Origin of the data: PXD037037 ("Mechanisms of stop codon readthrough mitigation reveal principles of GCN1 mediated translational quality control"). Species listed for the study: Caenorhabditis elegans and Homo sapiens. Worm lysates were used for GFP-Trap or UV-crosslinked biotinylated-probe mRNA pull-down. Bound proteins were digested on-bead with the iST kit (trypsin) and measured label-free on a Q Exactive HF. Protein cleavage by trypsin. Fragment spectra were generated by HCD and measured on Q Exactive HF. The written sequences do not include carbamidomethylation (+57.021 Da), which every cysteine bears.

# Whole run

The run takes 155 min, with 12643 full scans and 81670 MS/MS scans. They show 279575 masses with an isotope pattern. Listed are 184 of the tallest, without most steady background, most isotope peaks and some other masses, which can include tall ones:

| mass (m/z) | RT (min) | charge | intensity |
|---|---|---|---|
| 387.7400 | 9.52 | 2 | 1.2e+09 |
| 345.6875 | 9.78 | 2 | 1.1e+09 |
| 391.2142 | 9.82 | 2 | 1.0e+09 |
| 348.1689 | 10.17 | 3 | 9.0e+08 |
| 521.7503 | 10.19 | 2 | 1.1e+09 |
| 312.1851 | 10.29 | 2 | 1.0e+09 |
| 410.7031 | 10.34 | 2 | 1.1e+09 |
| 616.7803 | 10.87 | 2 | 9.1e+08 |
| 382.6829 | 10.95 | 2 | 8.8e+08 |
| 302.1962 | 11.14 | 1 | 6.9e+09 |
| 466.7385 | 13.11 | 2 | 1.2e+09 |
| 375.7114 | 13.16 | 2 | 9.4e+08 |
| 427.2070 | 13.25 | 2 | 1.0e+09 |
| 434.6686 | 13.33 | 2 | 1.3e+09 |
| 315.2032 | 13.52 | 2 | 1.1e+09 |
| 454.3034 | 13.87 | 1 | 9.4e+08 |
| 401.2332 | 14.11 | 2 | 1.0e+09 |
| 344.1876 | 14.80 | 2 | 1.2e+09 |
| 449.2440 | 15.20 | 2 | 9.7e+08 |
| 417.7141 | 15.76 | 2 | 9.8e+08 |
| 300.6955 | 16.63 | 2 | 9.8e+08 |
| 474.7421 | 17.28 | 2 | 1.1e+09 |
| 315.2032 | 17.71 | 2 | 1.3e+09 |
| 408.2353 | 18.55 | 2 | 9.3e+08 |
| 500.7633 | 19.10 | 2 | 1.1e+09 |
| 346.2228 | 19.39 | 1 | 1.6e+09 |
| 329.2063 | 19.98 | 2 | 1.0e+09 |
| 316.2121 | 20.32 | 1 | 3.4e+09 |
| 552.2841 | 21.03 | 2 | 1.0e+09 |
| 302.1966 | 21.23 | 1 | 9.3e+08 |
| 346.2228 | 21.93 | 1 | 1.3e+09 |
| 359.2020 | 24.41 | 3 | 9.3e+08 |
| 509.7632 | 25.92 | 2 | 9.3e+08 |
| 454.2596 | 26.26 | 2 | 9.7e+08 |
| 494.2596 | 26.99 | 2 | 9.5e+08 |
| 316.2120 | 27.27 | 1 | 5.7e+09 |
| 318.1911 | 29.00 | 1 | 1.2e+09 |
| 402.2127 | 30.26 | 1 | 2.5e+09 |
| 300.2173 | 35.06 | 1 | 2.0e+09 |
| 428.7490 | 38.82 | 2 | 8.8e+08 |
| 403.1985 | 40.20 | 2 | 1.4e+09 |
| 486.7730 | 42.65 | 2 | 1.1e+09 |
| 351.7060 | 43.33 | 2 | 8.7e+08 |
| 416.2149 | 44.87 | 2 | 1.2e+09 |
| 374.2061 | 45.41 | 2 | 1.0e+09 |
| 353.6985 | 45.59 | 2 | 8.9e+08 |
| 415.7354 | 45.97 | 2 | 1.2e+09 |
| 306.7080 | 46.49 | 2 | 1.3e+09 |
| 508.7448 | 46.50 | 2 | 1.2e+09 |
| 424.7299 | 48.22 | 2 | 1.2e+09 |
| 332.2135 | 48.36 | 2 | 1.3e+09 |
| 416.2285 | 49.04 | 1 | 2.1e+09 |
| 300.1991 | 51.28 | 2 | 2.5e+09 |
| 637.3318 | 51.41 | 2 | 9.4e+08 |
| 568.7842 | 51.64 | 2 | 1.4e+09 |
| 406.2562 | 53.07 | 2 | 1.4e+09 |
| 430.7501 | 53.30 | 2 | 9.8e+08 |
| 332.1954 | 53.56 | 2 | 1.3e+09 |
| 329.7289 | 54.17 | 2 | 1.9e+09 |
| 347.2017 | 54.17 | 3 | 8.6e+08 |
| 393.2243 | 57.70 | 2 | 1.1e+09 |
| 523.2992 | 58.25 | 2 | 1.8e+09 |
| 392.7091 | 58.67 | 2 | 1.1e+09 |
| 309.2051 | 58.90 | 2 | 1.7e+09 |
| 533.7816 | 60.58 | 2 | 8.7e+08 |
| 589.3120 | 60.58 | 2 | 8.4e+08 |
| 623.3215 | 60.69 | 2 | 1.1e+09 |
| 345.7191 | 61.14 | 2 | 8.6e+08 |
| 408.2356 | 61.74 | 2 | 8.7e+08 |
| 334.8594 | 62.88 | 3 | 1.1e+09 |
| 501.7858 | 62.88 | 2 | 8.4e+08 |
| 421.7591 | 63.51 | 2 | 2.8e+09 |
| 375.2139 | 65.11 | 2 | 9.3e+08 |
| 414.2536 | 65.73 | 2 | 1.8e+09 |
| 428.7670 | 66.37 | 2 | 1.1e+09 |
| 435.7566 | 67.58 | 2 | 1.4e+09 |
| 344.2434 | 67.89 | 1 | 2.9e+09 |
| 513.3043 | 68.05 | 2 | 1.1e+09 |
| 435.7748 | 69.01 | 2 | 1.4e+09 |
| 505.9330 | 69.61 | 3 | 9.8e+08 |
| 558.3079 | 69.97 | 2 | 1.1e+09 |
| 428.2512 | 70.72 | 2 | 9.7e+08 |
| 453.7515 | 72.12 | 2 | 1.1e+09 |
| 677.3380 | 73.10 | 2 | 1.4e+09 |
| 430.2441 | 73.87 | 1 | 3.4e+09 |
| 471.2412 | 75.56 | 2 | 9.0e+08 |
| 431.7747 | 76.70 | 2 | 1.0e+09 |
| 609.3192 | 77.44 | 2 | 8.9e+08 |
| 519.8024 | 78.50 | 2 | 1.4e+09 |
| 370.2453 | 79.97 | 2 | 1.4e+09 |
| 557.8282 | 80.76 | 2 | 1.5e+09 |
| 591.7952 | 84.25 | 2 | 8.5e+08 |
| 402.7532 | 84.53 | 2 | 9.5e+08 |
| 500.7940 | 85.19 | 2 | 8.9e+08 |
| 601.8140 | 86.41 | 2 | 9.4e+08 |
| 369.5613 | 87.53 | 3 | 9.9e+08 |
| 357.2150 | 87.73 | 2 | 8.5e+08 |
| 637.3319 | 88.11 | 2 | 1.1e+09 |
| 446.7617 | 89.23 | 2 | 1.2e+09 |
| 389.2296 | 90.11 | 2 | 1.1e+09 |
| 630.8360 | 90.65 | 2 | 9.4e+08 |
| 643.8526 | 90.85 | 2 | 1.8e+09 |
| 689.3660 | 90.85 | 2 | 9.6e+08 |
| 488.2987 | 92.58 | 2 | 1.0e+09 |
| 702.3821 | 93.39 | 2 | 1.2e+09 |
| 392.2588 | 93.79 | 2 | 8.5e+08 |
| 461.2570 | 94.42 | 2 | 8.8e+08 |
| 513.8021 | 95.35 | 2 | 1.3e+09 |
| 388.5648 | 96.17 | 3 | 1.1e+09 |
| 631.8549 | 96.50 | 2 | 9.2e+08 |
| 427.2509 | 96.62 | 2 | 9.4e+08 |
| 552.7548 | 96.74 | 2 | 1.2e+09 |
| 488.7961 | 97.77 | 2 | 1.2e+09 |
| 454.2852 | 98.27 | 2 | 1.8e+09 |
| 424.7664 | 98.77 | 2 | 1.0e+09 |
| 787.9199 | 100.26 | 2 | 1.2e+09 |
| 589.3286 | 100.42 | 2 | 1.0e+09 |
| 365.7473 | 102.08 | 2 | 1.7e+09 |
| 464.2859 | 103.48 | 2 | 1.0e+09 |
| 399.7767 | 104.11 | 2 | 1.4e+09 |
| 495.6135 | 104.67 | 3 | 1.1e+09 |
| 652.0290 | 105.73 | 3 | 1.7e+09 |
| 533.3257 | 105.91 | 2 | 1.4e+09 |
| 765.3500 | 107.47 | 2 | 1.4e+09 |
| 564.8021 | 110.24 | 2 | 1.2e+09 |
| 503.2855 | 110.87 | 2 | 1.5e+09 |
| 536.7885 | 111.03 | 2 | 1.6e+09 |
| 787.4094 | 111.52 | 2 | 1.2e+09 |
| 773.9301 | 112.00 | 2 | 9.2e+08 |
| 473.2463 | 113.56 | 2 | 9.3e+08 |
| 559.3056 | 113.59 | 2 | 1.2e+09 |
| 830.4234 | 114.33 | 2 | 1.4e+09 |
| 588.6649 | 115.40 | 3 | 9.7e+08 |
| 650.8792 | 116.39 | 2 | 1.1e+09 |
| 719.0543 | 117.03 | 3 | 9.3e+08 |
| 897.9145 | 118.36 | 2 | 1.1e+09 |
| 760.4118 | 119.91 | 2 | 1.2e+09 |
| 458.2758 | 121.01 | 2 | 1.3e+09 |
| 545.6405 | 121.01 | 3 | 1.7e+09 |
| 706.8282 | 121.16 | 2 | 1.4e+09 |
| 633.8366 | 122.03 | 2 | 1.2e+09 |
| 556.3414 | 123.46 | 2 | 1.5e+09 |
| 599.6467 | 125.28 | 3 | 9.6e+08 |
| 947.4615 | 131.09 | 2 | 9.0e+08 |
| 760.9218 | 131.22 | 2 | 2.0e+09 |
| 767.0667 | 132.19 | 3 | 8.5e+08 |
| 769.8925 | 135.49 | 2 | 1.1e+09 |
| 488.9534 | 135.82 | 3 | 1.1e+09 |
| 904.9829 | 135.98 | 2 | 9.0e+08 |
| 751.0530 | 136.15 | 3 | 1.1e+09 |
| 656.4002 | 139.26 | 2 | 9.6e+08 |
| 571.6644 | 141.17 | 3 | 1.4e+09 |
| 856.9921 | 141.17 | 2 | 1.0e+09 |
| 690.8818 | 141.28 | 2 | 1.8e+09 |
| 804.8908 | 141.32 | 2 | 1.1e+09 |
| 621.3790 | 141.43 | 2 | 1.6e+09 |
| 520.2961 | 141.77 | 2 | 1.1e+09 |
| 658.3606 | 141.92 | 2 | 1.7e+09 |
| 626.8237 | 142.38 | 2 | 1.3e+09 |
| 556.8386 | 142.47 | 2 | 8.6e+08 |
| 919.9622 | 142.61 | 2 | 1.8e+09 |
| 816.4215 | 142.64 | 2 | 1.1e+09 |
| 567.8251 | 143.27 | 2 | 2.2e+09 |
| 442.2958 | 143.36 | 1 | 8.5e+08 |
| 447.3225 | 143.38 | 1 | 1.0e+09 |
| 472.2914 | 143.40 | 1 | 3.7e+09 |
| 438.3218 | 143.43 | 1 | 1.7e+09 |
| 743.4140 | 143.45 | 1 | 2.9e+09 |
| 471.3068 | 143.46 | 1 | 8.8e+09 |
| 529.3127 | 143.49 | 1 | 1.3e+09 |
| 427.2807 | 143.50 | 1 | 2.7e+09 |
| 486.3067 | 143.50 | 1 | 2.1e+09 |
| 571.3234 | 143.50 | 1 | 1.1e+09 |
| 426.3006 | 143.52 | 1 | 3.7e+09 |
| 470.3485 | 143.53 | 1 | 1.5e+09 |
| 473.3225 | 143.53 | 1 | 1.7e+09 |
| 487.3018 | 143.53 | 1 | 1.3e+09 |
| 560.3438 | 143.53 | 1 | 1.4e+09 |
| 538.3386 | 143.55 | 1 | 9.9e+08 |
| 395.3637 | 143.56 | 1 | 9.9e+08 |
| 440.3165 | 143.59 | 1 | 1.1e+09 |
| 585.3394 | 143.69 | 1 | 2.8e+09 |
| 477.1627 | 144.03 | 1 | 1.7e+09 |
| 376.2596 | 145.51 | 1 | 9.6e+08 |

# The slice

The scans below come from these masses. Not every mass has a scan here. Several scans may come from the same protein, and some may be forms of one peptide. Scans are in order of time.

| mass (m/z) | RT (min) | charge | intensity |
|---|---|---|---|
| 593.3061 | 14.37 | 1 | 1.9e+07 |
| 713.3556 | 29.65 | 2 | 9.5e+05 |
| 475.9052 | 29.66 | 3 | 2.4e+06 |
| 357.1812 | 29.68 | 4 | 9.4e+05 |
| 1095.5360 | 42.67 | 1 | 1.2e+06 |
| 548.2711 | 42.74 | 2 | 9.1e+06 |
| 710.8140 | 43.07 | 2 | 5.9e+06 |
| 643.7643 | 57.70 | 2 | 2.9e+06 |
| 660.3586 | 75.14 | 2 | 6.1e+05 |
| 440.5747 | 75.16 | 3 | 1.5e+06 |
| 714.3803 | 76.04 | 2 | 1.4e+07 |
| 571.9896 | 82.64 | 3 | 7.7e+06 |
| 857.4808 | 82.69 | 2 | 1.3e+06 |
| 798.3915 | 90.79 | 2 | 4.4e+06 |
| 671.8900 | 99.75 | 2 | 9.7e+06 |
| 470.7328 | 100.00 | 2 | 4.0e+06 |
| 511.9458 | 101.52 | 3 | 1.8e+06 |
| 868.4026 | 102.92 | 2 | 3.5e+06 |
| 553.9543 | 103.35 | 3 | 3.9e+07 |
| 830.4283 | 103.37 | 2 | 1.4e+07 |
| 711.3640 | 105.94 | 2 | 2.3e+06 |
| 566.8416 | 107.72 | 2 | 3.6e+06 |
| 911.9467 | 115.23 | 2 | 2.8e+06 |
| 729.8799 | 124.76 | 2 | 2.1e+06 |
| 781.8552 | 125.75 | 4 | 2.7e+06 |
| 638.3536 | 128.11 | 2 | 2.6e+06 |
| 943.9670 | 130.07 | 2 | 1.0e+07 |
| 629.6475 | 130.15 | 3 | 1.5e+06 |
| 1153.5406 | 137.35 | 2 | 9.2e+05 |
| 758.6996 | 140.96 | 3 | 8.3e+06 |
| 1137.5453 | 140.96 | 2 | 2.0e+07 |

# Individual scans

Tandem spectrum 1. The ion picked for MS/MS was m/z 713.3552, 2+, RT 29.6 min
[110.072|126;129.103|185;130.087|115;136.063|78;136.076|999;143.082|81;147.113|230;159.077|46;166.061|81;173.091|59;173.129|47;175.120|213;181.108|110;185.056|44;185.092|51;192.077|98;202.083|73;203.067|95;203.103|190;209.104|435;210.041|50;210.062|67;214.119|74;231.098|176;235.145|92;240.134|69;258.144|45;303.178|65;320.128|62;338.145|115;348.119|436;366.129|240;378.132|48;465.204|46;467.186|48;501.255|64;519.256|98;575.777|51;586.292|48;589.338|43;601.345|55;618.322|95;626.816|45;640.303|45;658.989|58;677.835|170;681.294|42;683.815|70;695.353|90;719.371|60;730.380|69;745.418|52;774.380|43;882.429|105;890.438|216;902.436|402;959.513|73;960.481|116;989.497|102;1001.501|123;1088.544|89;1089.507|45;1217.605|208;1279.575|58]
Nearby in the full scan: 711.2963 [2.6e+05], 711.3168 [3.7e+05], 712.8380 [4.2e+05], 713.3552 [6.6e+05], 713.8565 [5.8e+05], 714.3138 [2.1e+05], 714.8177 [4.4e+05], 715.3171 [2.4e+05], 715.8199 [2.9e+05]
Fragment assignments:
  147.11 y1 +K
  745.42 y6
  959.51 y8 +VD
  1088.54 y9 +E
  1217.61 y10 +E
  677.84 y11 2+ +H
  209.10 b2 +AH
  338.15 b3 +E
  467.19 b4 +E
  681.29 b6 +VD
  575.78 b10 2+
  1279.58 b11 +E
  640.30 b11 2+
  129.10 y1-H2O
  130.09 y1-NH3
  258.14 y2-H2O
  181.11 a2
  110.07 H immonium
Rank 1: AHEEVDRLEAEK
Probability correct: 99%
Next best: none

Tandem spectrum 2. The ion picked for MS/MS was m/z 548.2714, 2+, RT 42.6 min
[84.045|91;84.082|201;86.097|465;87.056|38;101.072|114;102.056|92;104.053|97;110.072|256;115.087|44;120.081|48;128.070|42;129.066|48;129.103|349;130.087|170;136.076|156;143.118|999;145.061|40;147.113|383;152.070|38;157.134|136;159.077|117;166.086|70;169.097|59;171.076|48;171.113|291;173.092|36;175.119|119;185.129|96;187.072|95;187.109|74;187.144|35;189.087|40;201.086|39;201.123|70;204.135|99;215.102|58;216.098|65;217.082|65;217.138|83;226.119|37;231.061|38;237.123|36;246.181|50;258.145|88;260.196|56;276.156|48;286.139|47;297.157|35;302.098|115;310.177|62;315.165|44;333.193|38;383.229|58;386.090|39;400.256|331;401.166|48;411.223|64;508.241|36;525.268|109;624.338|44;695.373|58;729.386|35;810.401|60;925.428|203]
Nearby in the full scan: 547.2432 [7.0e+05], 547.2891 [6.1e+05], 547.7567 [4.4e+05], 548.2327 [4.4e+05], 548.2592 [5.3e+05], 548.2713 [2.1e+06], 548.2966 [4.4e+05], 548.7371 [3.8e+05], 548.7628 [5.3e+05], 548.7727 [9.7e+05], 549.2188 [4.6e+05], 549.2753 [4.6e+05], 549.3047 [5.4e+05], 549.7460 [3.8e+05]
Fragment assignments:
  147.11 y1 +K
  310.18 y2 +Y
  411.22 y3 +T
  525.27 y4 +N
  624.34 y5 +V
  695.37 y6 +A
  810.40 y7 +D
  925.43 y8 +D
  171.11 b2 +AV
  286.14 b3 +D
  401.17 b4 +D
  129.10 y1-H2O
  130.09 y1-NH3
  508.24 y4-NH3
  143.12 a2
  258.15 a3
  297.16 internal-VNT-H2O
  302.10 internal-DDA
  315.17 internal-VNT
  84.08 K-NH3 immonium
  87.06 N immonium
  136.08 Y immonium
Rank 1: AVDDAVNTYK
Probability correct: 99%
Next best: none

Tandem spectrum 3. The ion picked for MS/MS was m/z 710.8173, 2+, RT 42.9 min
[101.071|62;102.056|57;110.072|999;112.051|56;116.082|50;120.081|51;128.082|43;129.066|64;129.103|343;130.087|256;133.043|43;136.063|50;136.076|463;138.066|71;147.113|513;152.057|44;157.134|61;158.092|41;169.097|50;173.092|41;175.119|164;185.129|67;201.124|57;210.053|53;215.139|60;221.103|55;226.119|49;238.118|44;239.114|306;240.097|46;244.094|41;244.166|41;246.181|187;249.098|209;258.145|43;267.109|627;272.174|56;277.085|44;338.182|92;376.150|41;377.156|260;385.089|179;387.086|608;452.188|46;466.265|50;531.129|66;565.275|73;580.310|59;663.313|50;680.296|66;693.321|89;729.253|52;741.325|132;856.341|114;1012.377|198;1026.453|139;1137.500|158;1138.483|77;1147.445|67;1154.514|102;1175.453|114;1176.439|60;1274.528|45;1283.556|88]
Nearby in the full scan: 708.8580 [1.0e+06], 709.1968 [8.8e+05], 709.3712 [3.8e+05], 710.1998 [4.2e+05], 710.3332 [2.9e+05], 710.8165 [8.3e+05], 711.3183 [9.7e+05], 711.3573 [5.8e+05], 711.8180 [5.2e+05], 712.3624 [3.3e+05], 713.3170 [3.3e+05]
Fragment assignments: none
Rank 1: no reliable match

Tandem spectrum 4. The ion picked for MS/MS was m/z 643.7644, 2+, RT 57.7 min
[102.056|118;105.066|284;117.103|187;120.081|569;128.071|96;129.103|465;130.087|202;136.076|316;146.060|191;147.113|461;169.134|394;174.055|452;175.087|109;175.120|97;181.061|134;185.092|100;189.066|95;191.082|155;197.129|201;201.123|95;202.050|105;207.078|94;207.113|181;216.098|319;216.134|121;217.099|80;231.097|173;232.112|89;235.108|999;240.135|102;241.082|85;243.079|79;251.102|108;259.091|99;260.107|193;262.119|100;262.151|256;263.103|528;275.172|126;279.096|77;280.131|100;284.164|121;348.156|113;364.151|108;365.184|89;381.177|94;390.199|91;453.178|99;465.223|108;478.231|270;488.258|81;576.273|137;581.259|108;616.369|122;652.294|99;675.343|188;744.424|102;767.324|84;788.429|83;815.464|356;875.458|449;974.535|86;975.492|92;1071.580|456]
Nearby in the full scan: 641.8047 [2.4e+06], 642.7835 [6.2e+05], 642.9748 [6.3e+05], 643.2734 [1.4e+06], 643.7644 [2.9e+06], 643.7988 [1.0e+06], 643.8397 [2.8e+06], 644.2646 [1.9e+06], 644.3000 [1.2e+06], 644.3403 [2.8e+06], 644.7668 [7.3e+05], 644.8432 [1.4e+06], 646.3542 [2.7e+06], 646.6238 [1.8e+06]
Fragment assignments:
  147.11 y1 +K
  581.26 y4 +SW(diox)E
  652.29 y5 +A
  767.32 y6 +D
  259.09 b2 +EE
  129.10 y1-H2O
  130.09 y1-NH3
  241.08 b2-H2O
  102.06 a1
  231.10 a2
  120.08 F immonium
Rank 1: EEFNDASW(diox)EK
Probability correct: 70%
Next best: none

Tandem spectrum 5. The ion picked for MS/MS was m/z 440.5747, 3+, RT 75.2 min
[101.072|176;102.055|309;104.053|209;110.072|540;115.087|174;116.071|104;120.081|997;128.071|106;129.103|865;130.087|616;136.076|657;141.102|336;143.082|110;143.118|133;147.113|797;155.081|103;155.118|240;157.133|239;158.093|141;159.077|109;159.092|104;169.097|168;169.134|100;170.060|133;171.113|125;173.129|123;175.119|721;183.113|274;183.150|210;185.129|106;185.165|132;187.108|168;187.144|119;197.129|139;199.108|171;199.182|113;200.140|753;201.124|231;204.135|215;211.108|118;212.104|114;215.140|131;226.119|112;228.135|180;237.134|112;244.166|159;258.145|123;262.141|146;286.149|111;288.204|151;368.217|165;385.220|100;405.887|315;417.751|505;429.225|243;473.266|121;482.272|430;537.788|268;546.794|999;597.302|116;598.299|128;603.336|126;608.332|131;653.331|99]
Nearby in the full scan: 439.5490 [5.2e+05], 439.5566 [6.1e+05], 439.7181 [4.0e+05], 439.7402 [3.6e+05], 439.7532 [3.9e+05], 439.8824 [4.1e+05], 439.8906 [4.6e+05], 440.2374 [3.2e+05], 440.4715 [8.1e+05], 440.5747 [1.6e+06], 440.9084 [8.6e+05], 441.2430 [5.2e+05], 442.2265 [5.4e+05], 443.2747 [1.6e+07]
Fragment assignments:
  175.12 y1 +R
  288.20 y2 +I
  368.22 y5 2+ +RQY
  417.75 y6 2+ +V
  482.27 y7 2+ +E
  546.79 y8 2+ +E
  603.34 y9 2+ +I
  228.14 b2 +NI
  158.09 y1-NH3
  473.27 y7-H2O 2+
  537.79 y8-H2O 2+
  211.11 b2-NH3
  200.14 a2
  385.22 internal-EVR
  101.07 Q immonium
  102.06 E immonium
  136.08 Y immonium
Rank 1: NIEEVRQYIR
Probability correct: 99%
Next best: none

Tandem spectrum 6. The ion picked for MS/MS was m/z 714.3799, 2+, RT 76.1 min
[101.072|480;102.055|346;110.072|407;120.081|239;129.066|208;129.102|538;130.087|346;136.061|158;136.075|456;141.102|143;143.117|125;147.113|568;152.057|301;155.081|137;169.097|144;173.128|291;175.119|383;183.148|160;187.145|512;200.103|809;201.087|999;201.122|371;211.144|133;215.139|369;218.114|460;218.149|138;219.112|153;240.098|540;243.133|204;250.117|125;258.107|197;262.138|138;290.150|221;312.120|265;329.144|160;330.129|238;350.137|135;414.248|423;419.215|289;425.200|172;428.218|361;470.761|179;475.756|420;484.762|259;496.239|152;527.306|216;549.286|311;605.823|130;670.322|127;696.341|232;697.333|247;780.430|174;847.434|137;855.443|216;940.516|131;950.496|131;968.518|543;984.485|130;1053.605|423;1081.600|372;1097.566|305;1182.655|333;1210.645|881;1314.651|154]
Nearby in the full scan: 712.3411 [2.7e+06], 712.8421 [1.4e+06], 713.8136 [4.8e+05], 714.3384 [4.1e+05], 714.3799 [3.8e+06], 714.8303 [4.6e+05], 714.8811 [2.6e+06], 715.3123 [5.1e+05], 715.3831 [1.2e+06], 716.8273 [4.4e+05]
Fragment assignments:
  147.11 y1 +K
  218.15 y2 +A
  847.43 y7
  1314.65 y11
  211.14 b2 +IP
  129.10 y1-H2O
  130.09 y1-NH3
  201.12 y2-NH3
  183.15 a2
Rank 1: IPPCISNWKNAK
Probability correct: 75%
Next best: none

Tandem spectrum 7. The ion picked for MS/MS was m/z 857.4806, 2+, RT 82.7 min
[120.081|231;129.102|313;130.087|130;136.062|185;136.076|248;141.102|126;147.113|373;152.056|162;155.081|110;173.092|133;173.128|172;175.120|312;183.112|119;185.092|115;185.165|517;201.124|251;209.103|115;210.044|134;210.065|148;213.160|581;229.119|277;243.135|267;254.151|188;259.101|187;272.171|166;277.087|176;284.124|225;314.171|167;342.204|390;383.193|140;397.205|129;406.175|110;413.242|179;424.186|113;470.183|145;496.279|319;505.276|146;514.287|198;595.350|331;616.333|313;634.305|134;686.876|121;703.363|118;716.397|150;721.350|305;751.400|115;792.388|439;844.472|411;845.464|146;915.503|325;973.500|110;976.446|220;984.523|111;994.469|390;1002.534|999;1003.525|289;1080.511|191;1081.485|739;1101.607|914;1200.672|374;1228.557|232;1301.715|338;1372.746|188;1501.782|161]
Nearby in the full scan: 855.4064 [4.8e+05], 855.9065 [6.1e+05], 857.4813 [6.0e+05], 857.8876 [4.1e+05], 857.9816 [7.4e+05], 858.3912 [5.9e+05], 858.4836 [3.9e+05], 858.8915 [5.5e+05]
Fragment assignments:
  147.11 y1 +K
  716.40 y6
  844.47 y8 +GA
  915.50 y9 +A
  1002.53 y10 +S
  1101.61 y11 +V
  1200.67 y12 +V
  1301.72 y13 +T
  1372.75 y14 +A
  686.88 y14 2+
  1501.78 y15 +E
  751.40 y15 2+
  213.16 b2 +VL
  342.20 b3 +E
  413.24 b4 +A
  514.29 b5 +T
  129.10 y1-H2O
  130.09 y1-NH3
  984.52 y10-H2O
  496.28 b5-H2O
  595.35 b6-H2O
  185.17 a2
  155.08 internal-AT-H2O
  173.09 internal-AT
  173.13 internal-TV-CO
  183.11 internal-TV-H2O
  201.12 internal-TV
  243.14 internal-LE
  314.17 internal-LEA
Rank 1: VLEATVVSAGAGLRNEK
Probability correct: 99%
Next best: none

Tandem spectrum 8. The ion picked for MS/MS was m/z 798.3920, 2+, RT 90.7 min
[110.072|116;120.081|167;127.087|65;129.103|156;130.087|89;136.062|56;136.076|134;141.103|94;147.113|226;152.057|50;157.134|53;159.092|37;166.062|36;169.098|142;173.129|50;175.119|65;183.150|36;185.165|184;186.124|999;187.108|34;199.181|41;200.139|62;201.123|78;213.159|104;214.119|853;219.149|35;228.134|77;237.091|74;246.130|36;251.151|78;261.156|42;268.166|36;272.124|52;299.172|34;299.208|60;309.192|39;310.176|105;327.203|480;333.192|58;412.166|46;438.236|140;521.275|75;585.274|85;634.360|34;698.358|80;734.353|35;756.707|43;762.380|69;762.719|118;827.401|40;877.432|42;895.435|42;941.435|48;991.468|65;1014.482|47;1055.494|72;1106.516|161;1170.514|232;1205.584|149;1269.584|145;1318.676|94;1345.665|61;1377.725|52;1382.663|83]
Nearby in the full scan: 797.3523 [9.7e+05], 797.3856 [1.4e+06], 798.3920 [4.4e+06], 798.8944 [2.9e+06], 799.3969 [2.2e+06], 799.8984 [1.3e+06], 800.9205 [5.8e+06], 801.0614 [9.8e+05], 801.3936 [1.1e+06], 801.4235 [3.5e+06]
Fragment assignments:
  147.11 y1 +K
  310.18 y2 +Y
  438.24 y4 +GA
  585.27 y5 +M(ox)
  698.36 y6 +L
  827.40 y7 +E
  941.44 y8 +N
  1055.49 y9 +N
  1170.51 y10 +D
  1269.58 y11 +V
  1382.66 y12 +L
  214.12 b2 +NV
  327.20 b3 +L
  129.10 y1-H2O
  130.09 y1-NH3
  521.28 y5-CH4SO
  634.36 y6-CH4SO
  1106.52 y10-CH4SO
  1205.58 y11-CH4SO
  309.19 b3-H2O
  186.12 a2
  299.21 a3
  185.17 internal-VL-CO
  213.16 internal-VL
  136.08 Y immonium
Rank 1: NVLVDNNELM(ox)GAYK
Probability correct: 99%
Next best: none

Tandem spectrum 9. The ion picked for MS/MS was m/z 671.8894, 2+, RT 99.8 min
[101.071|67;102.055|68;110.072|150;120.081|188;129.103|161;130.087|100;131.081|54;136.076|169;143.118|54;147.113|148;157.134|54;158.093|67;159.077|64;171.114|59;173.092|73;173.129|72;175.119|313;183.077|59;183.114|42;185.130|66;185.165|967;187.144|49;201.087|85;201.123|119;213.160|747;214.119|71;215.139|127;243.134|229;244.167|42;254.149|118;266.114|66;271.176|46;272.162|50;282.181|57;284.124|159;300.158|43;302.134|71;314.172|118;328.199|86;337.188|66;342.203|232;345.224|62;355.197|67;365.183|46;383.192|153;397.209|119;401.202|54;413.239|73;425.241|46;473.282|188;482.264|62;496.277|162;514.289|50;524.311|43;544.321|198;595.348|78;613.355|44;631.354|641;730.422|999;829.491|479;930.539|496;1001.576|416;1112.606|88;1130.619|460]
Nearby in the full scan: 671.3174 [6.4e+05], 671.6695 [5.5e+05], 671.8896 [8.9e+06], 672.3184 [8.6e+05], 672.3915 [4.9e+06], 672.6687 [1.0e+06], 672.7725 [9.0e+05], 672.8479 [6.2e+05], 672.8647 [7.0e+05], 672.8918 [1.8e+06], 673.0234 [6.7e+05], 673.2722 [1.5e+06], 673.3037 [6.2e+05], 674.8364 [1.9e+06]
Against scan 7, this peptide measures about 371.18 Da lighter. Recurring here: scan 7's b2, b3, b4 and b5. Shifted by that mass: scan 7's y6 to 345.22 (y3 here), y8 to 473.28 (y5 here), y9 to 544.32 (y6 here), y10 to 631.35 (y7 here), y11 to 730.42 (y8 here).
Fragment assignments:
  175.12 y1 +R
  345.22 y3 +GL
  473.28 y5 +GA
  544.32 y6 +A
  631.35 y7 +S
  730.42 y8 +V
  829.49 y9 +V
  930.54 y10 +T
  1001.58 y11 +A
  1130.62 y12 +E
  213.16 b2 +VL
  342.20 b3 +E
  413.24 b4 +A
  514.29 b5 +T
  613.36 b6 +V
  158.09 y1-NH3
  271.18 y2-NH3
  328.20 y3-NH3
  1112.61 y12-H2O
  496.28 b5-H2O
  595.35 b6-H2O
  185.17 a2
  131.08 internal-SA-CO
  143.12 internal-GL-CO
  159.08 internal-SA
  171.11 internal-GL
  173.09 internal-AT
  173.13 internal-TV-CO
  183.08 internal-EA-H2O
  183.11 internal-TV-H2O
  201.09 internal-EA
  201.12 internal-TV
  215.14 internal-LE-CO
  243.13 internal-LE
  254.15 internal-ATV-H2O
  272.16 internal-ATV
  284.12 internal-EAT-H2O
  302.13 internal-EAT
  314.17 internal-LEA
  401.20 internal-EATV
  102.06 E immonium
Rank 1: VLEATVVSAGAGLR
Probability correct: 99%
Next best: none

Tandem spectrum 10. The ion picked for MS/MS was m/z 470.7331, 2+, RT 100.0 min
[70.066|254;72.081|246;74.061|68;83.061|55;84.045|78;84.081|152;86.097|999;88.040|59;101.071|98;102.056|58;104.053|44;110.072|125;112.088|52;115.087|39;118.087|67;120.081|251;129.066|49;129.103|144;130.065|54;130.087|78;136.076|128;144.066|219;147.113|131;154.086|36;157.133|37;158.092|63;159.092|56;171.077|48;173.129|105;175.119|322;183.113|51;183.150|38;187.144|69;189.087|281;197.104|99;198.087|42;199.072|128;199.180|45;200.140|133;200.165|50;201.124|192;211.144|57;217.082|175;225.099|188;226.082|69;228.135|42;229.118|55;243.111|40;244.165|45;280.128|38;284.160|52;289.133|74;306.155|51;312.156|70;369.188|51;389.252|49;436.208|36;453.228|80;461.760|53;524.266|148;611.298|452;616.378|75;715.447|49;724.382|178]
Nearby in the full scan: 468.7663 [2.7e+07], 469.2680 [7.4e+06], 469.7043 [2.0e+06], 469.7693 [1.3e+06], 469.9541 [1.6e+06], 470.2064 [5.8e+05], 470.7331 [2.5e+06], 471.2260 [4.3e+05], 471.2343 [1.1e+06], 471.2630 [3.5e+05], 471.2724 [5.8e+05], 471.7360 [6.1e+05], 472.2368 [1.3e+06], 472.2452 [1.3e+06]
Fragment assignments:
  175.12 y1 +R
  453.23 y3 +FM
  524.27 y4 +A
  611.30 y5 +S
  724.38 y6 +L
  217.08 b2 +DT
  158.09 y1-NH3
  289.13 y2-NH3
  199.07 b2-H2O
  312.16 b3-H2O
  88.04 a1
  189.09 a2
  173.13 internal-LS-CO
  183.11 internal-LS-H2O
  201.12 internal-LS
  74.06 T immonium
  86.10 L/I immonium
  104.05 M immonium
  112.09 R-NH3 immonium
  120.08 F immonium
Rank 1: DTLSAFMR
Probability correct: 99%
Next best: none

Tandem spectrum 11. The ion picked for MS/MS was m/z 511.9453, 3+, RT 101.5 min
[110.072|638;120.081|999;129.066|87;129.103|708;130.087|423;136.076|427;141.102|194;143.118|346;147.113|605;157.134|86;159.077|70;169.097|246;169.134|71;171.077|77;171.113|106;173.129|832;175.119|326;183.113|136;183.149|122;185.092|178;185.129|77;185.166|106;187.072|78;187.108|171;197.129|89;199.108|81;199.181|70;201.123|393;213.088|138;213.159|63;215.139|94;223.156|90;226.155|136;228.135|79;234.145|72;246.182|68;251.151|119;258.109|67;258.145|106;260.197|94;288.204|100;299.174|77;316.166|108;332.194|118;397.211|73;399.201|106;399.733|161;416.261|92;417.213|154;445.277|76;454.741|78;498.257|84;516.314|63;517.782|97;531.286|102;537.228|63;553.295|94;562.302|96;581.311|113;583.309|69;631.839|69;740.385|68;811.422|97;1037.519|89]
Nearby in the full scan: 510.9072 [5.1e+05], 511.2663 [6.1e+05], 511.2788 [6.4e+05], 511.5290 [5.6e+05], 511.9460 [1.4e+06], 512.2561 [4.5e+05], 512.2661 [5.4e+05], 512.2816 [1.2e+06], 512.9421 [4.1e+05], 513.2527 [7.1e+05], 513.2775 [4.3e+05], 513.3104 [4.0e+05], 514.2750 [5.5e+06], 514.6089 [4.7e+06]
Fragment assignments:
  147.11 y1 +K
  260.20 y2 +L
  1037.52 y9
  583.31 y10 2+ +K
  631.84 y11 2+ +P
  201.12 b2 +SL
  129.10 y1-H2O
  130.09 y1-NH3
  183.11 b2-H2O
  173.13 a2
  258.11 internal-AAD
  136.08 Y immonium
Rank 1: SLAPKYDEAADLLK
Probability correct: 90%
Next best: none

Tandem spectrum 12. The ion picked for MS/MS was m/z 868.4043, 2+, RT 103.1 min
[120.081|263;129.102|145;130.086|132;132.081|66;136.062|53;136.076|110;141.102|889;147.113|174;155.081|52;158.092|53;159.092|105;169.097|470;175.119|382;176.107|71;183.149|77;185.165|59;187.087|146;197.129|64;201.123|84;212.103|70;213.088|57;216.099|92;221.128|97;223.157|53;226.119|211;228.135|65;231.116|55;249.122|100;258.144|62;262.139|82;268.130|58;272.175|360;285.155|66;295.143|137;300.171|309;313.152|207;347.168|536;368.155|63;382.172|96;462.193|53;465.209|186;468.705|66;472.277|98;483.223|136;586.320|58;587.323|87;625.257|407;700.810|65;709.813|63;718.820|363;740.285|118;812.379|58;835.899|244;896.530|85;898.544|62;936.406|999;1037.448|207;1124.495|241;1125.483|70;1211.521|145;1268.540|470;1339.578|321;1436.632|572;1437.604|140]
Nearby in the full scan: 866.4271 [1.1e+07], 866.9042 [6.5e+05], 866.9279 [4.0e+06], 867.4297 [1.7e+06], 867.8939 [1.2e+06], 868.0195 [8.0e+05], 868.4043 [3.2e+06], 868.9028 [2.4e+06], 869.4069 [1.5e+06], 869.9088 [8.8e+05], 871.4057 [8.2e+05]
Fragment assignments:
  175.12 y1 +R
  347.17 y3 +GD
  462.19 y4 +D
  625.26 y5 +Y
  740.29 y6 +D
  936.41 y8 +PV
  468.71 y8 2+
  1037.45 y9 +T
  1124.50 y10 +S
  1211.52 y11 +S
  1268.54 y12 +G
  1339.58 y13 +A
  1436.63 y14 +P
  718.82 y14 2+
  300.17 b2 +LW
  158.09 y1-NH3
  709.81 y14-H2O 2+
  272.18 a2
  141.10 internal-PA-CO
  169.10 internal-PA
  197.13 internal-PV
  216.10 internal-AGS
  226.12 internal-PAG
  313.15 internal-PAGS
  136.08 Y immonium
  159.09 W immonium
Rank 1: LWPAGSSTPVDYDGDR
Probability correct: 99%
Next best: none

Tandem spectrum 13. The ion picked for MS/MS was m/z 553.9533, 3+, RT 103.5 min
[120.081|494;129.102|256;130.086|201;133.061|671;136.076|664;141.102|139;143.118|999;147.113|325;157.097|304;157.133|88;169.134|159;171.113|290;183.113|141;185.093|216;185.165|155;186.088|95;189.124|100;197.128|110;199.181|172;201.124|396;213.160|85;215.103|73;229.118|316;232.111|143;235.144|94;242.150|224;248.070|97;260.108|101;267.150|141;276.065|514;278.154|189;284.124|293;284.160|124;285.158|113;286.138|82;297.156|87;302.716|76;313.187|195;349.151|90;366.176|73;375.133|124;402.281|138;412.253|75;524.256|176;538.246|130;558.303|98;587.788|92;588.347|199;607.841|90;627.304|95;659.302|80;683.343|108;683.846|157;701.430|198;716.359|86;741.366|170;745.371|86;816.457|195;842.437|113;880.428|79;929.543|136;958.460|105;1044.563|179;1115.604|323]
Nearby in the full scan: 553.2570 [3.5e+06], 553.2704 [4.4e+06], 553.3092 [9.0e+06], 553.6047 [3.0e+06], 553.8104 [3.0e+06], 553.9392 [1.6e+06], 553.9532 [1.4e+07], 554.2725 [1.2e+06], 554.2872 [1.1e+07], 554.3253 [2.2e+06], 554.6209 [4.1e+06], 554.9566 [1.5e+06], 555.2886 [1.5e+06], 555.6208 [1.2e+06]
Fragment assignments:
  147.11 y1 +K
  402.28 y3 +RV
  588.35 y5 +AD
  701.43 y6 +L
  816.46 y7 +D
  929.54 y8 +L
  1044.56 y9 +D
  1115.60 y10 +A
  558.30 y10 2+
  607.84 y11 2+ +V
  745.37 y13 2+ +DC
  171.11 b2 +AV
  286.14 b3 +D
  129.10 y1-H2O
  130.09 y1-NH3
  143.12 a2
  375.13 internal-VDC
Rank 1: AVDCVADLDLADRVK
Probability correct: 99%
Next best: none

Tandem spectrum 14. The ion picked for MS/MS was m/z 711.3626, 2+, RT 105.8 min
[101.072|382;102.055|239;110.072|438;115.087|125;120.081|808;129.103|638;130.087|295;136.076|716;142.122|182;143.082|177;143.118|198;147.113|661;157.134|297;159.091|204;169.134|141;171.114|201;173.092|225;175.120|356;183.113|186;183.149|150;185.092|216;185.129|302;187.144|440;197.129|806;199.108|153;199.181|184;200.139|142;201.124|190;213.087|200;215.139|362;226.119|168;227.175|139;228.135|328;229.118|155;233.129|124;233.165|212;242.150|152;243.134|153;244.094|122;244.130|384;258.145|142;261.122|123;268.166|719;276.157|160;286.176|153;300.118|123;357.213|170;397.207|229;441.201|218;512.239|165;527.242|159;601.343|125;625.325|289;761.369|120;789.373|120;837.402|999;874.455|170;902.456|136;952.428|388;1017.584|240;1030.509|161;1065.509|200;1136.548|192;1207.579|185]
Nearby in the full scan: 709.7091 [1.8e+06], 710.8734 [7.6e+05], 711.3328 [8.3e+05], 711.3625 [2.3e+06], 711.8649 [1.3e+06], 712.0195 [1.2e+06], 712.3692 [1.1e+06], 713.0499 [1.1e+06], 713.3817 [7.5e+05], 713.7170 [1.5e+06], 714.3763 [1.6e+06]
Fragment assignments:
  147.11 y1 +K
  397.21 y3 +SY
  512.24 y4 +D
  625.33 y5 +L
  837.40 y7 +PD
  952.43 y8 +D
  1065.51 y9 +L
  1136.55 y10 +A
  1207.58 y11 +A
  215.14 b2 +LT
  286.18 b3 +A
  357.21 b4 +A
  129.10 y1-H2O
  130.09 y1-NH3
  197.13 b2-H2O
  268.17 b3-H2O
  187.14 a2
  115.09 internal-AA-CO
  143.08 internal-AA
  157.13 internal-AL-CO
  173.09 internal-TA
  185.09 internal-DP-CO
  185.13 internal-AL
  201.12 internal-LD-CO
  213.09 internal-DP
  226.12 internal-TAA-H2O
  229.12 internal-LD
  244.13 internal-TAA
  441.20 internal-LDPD
  136.08 Y immonium
Rank 1: LTAALDPDLDSYK
Probability correct: 99%
Next best: none

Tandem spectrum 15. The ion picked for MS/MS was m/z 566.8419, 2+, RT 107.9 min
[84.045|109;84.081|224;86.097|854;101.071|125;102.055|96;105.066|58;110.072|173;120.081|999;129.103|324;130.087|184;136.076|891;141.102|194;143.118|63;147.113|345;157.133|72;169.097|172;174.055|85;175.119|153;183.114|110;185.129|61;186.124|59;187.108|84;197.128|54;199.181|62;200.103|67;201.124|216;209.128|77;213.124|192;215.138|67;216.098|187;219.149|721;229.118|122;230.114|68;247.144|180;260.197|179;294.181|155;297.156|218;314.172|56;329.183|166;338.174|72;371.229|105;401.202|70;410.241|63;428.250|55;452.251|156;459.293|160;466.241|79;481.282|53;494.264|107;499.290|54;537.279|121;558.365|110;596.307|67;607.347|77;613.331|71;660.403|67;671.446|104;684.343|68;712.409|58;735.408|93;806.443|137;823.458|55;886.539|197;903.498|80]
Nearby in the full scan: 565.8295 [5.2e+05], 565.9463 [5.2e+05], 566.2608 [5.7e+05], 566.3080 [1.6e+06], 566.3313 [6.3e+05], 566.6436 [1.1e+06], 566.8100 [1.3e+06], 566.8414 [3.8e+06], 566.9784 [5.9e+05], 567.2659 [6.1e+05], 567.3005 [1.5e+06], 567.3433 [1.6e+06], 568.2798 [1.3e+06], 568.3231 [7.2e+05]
Fragment assignments:
  147.11 y1 +K
  260.20 y2 +I
  459.29 y4 +AQ
  558.37 y5 +V
  671.45 y6 +L
  886.54 y8 +SQ
  247.14 b2 +FV
  129.10 y1-H2O
  130.09 y1-NH3
  371.23 y3-NH3
  219.15 a2
  329.18 internal-SQL
  428.25 internal-VSQL
  84.05 Q-NH3 immonium
  84.08 K-NH3 immonium
  86.10 L/I immonium
  101.07 Q immonium
  120.08 F immonium
Rank 1: FVSQLVAQIK
Probability correct: 99%
Next best: none
Apparently also in the isolation window: LDPAQIAEFK/2 at m/z 566.31, with b2 229.12, y2 294.18, y4 494.26, y5 607.35, y6 735.41, y7 806.44, y8 903.50

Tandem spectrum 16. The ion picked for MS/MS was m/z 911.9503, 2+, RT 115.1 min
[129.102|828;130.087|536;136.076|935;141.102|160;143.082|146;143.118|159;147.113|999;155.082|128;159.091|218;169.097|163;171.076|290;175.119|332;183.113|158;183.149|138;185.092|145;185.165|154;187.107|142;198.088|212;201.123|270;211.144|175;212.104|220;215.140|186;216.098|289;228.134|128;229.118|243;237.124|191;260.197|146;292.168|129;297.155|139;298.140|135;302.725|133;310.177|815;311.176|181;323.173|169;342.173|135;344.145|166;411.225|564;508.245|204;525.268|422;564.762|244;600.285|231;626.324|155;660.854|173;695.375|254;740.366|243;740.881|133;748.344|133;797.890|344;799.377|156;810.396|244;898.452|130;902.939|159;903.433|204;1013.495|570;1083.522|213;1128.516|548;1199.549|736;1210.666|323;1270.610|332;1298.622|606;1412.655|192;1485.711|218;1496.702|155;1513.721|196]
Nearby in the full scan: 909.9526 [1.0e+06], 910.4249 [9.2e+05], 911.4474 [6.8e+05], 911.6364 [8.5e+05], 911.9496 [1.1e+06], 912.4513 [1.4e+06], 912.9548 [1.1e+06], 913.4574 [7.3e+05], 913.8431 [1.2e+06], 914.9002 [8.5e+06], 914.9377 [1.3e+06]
Against scan 2, this peptide measures about 727.36 Da heavier. Shared peaks include that scan's y1, y2, y3, y4, y6 and y7. Shifted by that mass: scan 2's b2 to 898.45 (b8 here), b3 to 1013.50 (b9 here), b4 to 1128.52 (b10 here).
Fragment assignments:
  147.11 y1 +K
  310.18 y2 +Y
  411.23 y3 +T
  525.27 y4 +N
  695.38 y6 +AV
  810.40 y7 +D
  626.32 y11 2+
  740.37 y13 2+ +VE
  797.89 y14 2+ +D
  229.12 b2 +ID
  344.15 b3 +D
  898.45 b8
  1013.50 b9 +D
  1128.52 b10 +D
  564.76 b10 2+
  1199.55 b11 +A
  600.29 b11 2+
  1298.62 b12 +V
  1412.66 b13 +N
  1513.72 b14 +T
  129.10 y1-H2O
  130.09 y1-NH3
  292.17 y2-H2O
  508.25 y4-NH3
  1496.70 b14-NH3
  748.34 b14-H2O 2+
  201.12 a2
  1485.71 a14
  902.94 precursor-H2O 2+
  903.43 precursor-NH3 2+
  198.09 internal-NT-H2O
  216.10 internal-NT
  136.08 Y immonium
Rank 1: IDDVERAVDDAVNTYK
Probability correct: 99%
Next best: none

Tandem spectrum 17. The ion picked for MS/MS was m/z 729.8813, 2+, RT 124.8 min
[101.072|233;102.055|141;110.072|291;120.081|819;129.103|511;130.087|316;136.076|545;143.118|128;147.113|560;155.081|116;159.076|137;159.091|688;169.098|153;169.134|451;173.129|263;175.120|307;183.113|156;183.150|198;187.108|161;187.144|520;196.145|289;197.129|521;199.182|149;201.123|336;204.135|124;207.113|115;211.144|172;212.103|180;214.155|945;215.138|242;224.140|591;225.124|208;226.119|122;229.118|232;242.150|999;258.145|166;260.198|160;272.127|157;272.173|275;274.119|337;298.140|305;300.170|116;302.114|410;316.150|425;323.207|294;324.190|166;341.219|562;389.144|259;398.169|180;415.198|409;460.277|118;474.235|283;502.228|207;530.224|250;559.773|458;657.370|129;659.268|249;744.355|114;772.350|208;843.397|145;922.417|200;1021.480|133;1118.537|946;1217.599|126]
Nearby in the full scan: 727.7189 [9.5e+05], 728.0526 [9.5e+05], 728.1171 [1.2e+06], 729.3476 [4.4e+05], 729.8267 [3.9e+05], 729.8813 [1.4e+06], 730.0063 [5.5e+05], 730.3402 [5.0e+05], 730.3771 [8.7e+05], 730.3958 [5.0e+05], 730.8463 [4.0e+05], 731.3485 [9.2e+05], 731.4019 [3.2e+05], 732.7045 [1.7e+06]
Fragment assignments:
  147.11 y1 +K
  460.28 y4 +LAE
  922.42 y7 +W(diox)DE
  1021.48 y8 +V
  1118.54 y9 +P
  559.77 y9 2+
  1217.60 y10 +V
  242.15 b2 +QL
  341.22 b3 +V
  129.10 y1-H2O
  130.09 y1-NH3
  258.15 y2-H2O
  224.14 b2-H2O
  225.12 b2-NH3
  323.21 b3-H2O
  324.19 b3-NH3
  101.07 a1
  214.16 a2
  415.20 internal-PVW(diox)
  530.22 internal-PVW(diox)D
  659.27 internal-PVW(diox)DE
  772.35 internal-PVW(diox)DEL
  102.06 E immonium
  159.09 W immonium
Rank 1: QLVPVW(diox)DELAEK
Probability correct: 85%
Next best: none

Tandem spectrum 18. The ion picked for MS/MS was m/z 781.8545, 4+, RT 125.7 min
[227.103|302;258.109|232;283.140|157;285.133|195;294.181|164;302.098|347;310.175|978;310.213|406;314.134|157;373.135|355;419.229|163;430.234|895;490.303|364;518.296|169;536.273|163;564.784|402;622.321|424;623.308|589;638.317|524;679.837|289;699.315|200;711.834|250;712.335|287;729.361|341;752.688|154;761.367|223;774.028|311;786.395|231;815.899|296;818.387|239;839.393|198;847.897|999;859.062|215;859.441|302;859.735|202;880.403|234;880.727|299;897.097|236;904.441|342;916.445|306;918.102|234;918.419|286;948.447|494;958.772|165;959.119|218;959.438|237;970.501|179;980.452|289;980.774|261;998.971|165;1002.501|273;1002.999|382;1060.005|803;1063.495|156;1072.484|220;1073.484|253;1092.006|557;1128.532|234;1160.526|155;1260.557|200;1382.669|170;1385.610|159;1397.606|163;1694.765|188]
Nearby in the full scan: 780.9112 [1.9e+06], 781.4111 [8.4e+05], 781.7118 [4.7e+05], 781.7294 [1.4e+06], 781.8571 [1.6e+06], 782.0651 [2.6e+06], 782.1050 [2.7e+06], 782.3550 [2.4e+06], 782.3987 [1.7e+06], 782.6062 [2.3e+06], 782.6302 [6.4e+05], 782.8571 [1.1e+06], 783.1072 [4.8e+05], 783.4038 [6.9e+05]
Fragment assignments:
  430.23 y7 2+
  536.27 y9 2+ +PD
  564.78 y10 2+ +G
  638.32 y11 2+ +F
  711.83 y12 2+ +M(ox)
  761.37 y13 2+ +V
  818.39 y14 2+ +N
  948.45 y16 2+ +PY
  998.97 y17 2+ +T
  1063.50 y18 2+ +E
  1092.01 y19 2+ +G
  1160.53 y20 2+ +H
  774.03 y20 3+
  880.40 y23 3+ +GDF
  918.10 y24 3+ +L
  258.11 b3 +ADA
  373.14 b4 +D
  1397.61 b26 2+
  679.84 y12-CH4SO 2+
  786.40 y14-CH4SO 2+
  916.45 y16-CH4SO 2+
  1060.01 y19-CH4SO 2+
  1128.53 y20-CH4SO 2+
  302.10 internal-DAD
  712.34 y12 2+ iso1
Rank 1: ADADLGDFHGETPYNVM(ox)FGPDICGPTRR
Probability correct: 99%
Next best: none

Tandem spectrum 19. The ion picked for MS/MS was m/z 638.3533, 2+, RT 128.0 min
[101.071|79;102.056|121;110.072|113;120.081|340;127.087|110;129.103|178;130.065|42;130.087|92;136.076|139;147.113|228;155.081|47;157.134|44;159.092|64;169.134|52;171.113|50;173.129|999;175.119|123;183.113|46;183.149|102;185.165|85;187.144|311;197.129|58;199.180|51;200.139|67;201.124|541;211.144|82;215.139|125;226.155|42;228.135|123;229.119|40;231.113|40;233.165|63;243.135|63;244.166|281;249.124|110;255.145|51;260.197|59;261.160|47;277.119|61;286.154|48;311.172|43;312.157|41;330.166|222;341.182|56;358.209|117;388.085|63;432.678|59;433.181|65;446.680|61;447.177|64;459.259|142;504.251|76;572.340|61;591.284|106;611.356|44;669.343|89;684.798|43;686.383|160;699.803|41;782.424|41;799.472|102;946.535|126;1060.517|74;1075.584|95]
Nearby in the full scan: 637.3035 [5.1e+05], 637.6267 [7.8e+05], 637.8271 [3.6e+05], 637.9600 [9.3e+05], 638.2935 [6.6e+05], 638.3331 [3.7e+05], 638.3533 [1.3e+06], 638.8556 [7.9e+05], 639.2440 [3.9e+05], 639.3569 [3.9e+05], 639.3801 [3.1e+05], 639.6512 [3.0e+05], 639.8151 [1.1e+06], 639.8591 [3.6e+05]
Fragment assignments:
  147.11 y1 +K
  244.17 y2 +P
  358.21 y3 +N
  459.26 y4 +T
  572.34 y5 +I
  686.38 y6 +N
  799.47 y7 +L
  946.54 y8 +F
  1075.58 y9 +E
  201.12 b2 +SL
  330.17 b3 +E
  129.10 y1-H2O
  130.09 y1-NH3
  226.16 y2-H2O
  341.18 y3-NH3
  183.11 b2-H2O
  312.16 b3-H2O
  173.13 a2
  187.14 internal-IT-CO
  197.13 internal-IT-H2O
  200.14 internal-LN-CO
  215.14 internal-IT
  228.14 internal-LN
  233.17 internal-FL-CO
  243.14 internal-LE
  249.12 internal-EF-CO
  261.16 internal-FL
  277.12 internal-EF
  102.06 E immonium
  120.08 F immonium
Rank 1: SLEFLNITNPK
Probability correct: 99%
Next best: none

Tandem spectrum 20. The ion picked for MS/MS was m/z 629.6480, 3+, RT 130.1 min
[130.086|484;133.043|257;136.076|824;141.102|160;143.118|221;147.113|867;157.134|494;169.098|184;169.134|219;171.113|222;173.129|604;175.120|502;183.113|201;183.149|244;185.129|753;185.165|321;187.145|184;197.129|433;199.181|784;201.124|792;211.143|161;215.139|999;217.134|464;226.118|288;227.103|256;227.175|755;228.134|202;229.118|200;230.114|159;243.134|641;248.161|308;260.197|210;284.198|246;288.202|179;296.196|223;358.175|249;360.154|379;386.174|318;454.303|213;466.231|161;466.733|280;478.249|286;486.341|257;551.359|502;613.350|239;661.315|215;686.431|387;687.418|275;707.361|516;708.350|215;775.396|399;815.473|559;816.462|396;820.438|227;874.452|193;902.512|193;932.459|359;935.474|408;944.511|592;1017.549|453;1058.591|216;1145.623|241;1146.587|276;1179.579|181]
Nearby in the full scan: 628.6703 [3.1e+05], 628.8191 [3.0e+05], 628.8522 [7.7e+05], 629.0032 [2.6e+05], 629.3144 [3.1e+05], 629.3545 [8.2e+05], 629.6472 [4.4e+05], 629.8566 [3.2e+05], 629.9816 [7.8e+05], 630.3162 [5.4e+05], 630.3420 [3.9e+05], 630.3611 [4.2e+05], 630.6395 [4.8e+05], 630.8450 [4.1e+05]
Fragment assignments:
  147.11 y1 +K
  248.16 y2 +T
  478.25 y4 +TE
  707.36 y6 +TQ
  820.44 y7 +L
  935.47 y8 +D
  1179.58 y10 +PF
  185.13 b2 +IA
  284.20 b3 +V
  708.35 b6 +YTC
  130.09 y1-NH3
  661.32 y11-H2O 2+
  157.13 a2
  360.15 internal-PFD
  133.04 C(cam) immonium
  136.08 Y immonium
Rank 1: IAVYTCPFDLTQTETK
Probability correct: 99%
Next best: none

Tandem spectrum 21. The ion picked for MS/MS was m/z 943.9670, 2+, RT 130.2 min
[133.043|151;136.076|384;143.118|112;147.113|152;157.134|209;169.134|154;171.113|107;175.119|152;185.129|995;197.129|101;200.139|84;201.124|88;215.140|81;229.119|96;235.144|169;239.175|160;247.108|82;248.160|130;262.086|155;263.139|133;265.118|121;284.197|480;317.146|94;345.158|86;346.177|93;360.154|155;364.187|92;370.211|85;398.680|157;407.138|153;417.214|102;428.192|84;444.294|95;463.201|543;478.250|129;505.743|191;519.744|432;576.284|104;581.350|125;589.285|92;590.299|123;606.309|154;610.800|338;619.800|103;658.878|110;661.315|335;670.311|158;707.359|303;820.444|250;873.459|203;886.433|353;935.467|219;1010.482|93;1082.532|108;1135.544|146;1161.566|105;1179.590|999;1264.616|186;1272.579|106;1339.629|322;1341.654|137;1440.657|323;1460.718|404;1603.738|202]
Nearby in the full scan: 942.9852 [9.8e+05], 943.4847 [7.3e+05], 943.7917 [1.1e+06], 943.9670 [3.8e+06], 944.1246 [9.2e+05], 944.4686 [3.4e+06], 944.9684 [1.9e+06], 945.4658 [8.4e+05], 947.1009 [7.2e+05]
Same neutral mass as scan 20, in a different charge state and at about the same time. The peaks in common include that scan's b3, y1, y2, y4, y6, y7, y8 and y10.
Fragment assignments:
  147.11 y1 +K
  248.16 y2 +T
  478.25 y4 +TE
  606.31 y5 +Q
  707.36 y6 +T
  820.44 y7 +L
  935.47 y8 +D
  1082.53 y9 +F
  1179.59 y10 +P
  590.30 y10 2+
  1339.63 y11 +C
  670.31 y11 2+
  1440.66 y12 +T
  1603.74 y13 +Y
  185.13 b2 +IA
  284.20 b3 +V
  589.29 y5-NH3
  1161.57 y10-H2O
  661.32 y11-H2O 2+
  157.13 a2
  143.12 internal-AV-CO
  171.11 internal-AV
  197.13 internal-LT-H2O
  201.12 internal-DL-CO
  215.14 internal-LT
  229.12 internal-DL
  235.14 internal-VY-CO
  247.11 internal-YT-H2O
  262.09 internal-TC
  263.14 internal-VY
  265.12 internal-YT
  346.18 internal-VYT-H2O
  360.15 internal-PFD
  364.19 internal-VYT
  133.04 C(cam) immonium
  136.08 Y immonium
Rank 1: IAVYTCPFDLTQTETK
Probability correct: 99%
Next best: none

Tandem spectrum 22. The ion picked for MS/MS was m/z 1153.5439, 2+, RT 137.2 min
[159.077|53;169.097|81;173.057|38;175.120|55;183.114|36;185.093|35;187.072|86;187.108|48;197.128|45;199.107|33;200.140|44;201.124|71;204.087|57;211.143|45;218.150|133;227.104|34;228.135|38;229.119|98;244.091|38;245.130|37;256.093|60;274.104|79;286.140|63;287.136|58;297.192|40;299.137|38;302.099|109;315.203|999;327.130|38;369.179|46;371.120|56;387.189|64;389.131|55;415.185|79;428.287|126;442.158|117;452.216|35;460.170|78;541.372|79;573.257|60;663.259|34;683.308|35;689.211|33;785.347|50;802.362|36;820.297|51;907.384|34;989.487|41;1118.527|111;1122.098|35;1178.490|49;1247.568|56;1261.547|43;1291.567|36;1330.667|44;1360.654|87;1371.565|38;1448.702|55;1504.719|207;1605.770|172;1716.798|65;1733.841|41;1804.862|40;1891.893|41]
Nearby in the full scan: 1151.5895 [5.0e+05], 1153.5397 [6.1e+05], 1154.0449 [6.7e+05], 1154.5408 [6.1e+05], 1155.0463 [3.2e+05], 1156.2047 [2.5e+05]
Fragment assignments:
  218.15 y2 +AK
  315.20 y3 +P
  428.29 y4 +L
  541.37 y5 +L
  989.49 y8 +DW(diox)D
  1118.53 y9 +E
  1247.57 y10 +E
  1360.65 y11 +L
  1504.72 y13 +GS
  1605.77 y14 +T
  1733.84 y15 +Q
  1804.86 y16 +A
  1891.89 y17 +S
  229.12 b2 +ID
  286.14 b3 +G
  415.19 b4 +E
  573.26 b6 +SA
  802.36 b8 +QT
  200.14 y2-H2O
  297.19 y3-H2O
  1716.80 y15-NH3
  683.31 b7-H2O
  201.12 a2
  387.19 a4
  159.08 internal-SA
  169.10 internal-PA
  173.06 internal-DG
  187.07 internal-GE
  211.14 internal-LP
  256.09 internal-GES-H2O
  274.10 internal-GES
  287.14 internal-SAQ
  302.10 internal-DGE
  389.13 internal-DGES
Rank 1: IDGESAQTGSLEEDW(diox)DLLPAK
Probability correct: 85%
Next best: none

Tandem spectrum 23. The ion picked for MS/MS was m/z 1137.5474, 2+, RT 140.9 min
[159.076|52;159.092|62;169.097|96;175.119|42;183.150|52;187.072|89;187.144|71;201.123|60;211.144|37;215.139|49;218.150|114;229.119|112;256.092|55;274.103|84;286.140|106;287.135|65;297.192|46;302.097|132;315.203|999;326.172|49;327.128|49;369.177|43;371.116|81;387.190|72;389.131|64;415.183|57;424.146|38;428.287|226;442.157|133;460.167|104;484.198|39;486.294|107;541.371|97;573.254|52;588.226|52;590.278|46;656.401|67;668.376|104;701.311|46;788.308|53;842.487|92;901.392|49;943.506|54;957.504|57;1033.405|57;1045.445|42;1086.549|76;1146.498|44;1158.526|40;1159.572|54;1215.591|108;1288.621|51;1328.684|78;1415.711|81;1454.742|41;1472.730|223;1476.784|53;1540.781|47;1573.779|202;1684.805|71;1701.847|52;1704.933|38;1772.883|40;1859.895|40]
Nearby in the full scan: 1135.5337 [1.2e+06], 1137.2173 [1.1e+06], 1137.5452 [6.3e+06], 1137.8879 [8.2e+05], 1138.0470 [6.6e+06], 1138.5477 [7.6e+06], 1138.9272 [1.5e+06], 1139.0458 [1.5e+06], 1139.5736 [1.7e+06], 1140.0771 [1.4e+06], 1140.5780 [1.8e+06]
Compared with scan 22, this peptide measures about 31.99 Da lighter. Recurring here: scan 22's b2, b3, b4, b6, y2, y3, y4 and y5. Shifted by that mass: scan 22's y8 to 957.50, y9 to 1086.55, y10 to 1215.59, y11 to 1328.68, y13 to 1472.73.
Fragment assignments:
  218.15 y2 +AK
  315.20 y3 +P
  428.29 y4 +L
  541.37 y5 +L
  656.40 y6 +D
  957.50 y8 +DW
  1086.55 y9 +E
  1215.59 y10 +E
  1328.68 y11 +L
  1415.71 y12 +S
  1472.73 y13 +G
  1573.78 y14 +T
  1701.85 y15 +Q
  1772.88 y16 +A
  1859.90 y17 +S
  229.12 b2 +ID
  286.14 b3 +G
  415.18 b4 +E
  573.25 b6 +SA
  701.31 b7 +Q
  297.19 y3-H2O
  1684.81 y15-NH3
  201.12 a2
  387.19 a4
  159.08 internal-SA
  169.10 internal-PA
  183.15 internal-LP-CO
  187.07 internal-GE
  211.14 internal-LP
  256.09 internal-GES-H2O
  274.10 internal-GES
  287.14 internal-SAQ
  302.10 internal-DGE
  389.13 internal-DGES
  159.09 W immonium
Rank 1: IDGESAQTGSLEEDWDLLPAK
Probability correct: 99%
Next best: none

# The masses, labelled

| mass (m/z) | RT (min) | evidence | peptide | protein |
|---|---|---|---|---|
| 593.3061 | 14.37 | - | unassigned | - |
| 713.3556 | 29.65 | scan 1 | AHEEVDRLEAEK | ufl-1 |
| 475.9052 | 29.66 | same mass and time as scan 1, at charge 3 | AHEEVDRLEAEK | ufl-1 |
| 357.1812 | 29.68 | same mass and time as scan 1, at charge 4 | AHEEVDRLEAEK | ufl-1 |
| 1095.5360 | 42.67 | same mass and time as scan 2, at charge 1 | AVDDAVNTYK | cct-8 |
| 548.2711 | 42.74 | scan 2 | AVDDAVNTYK | cct-8 |
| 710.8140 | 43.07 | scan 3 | unassigned | - |
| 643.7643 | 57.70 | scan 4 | EEFNDASW(diox)EK (uncertain) | crt-1, if the peptide is right |
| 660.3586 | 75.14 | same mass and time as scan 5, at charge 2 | NIEEVRQYIR | cct-8 |
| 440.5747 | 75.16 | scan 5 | NIEEVRQYIR | cct-8 |
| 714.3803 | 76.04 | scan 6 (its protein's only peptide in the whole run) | IPPCISNWKNAK (uncertain) | SNW1, if the peptide is right (rests on one peptide) |
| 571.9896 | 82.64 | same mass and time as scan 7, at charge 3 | VLEATVVSAGAGLRNEK | 10 kDa heat shock protein, mitochondrial (Q965Q1) |
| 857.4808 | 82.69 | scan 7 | VLEATVVSAGAGLRNEK | 10 kDa heat shock protein, mitochondrial (Q965Q1) |
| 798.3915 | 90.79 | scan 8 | NVLVDNNELM(ox)GAYK | snrp-200 |
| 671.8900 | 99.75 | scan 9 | VLEATVVSAGAGLR | 10 kDa heat shock protein, mitochondrial (Q965Q1) |
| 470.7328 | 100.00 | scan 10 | DTLSAFMR | snrp-200 |
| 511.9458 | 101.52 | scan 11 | SLAPKYDEAADLLK | pdi-1 |
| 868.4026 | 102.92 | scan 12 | LWPAGSSTPVDYDGDR | pdi-1 |
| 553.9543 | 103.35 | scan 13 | AVDCVADLDLADRVK | mcm-3 |
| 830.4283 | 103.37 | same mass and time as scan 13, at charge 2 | AVDCVADLDLADRVK | mcm-3 |
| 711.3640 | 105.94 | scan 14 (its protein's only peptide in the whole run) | LTAALDPDLDSYK | syf-2 (rests on one peptide) |
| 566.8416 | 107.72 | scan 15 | FVSQLVAQIK | ufl-1 |
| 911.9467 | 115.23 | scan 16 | IDDVERAVDDAVNTYK | cct-8 |
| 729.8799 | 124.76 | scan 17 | QLVPVW(diox)DELAEK | pdi-1 |
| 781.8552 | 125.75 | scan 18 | ADADLGDFHGETPYNVM(ox)FGPDICGPTRR | crt-1 |
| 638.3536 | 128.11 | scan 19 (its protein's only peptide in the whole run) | SLEFLNITNPK | ufd-1 (rests on one peptide) |
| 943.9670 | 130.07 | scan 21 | IAVYTCPFDLTQTETK | cct-8 |
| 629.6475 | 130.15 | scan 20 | IAVYTCPFDLTQTETK | cct-8 |
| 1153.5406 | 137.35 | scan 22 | IDGESAQTGSLEEDW(diox)DLLPAK | crt-1 |
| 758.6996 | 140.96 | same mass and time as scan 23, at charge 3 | IDGESAQTGSLEEDWDLLPAK | crt-1 |
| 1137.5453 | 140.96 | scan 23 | IDGESAQTGSLEEDWDLLPAK | crt-1 |

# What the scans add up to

- Scans 1 and 15: 2 peptides of E3 UFM1-protein ligase 1 homolog (ufl-1, Q17750). These scans cover residues 383-394 and 679-688 of its 735 residues.
- Scans 2, 5, 16, 20 and 21: 4 peptides of T-complex protein 1 subunit theta (cct-8, Q9N358). These scans cover residues 155-164, 239-254 and 385-400 of its 548 residues.
- Scans 7 and 9: 2 peptides of 10 kDa heat shock protein, mitochondrial (CELE_Y22D7AL.10, Q965Q1). These scans cover residues 48-64 of its 108 residues.
- Scans 8 and 10: 2 peptides of U5 small nuclear ribonucleoprotein 200 kDa helicase (snrp-200, Q9U2G0). These scans cover residues 85-98 and 739-746 of its 2145 residues.
- Scans 11, 12 and 17: 3 peptides of Protein disulfide-isomerase 1 (pdi-1, Q17967). These scans cover residues 57-70, 398-409 and 441-456 of its 485 residues.
- Scans 18, 22 and 23: 2 peptides of Calreticulin (crt-1, P27798). These scans cover residues 111-138 and 181-201 of its 395 residues. Scan 4 may belong here too.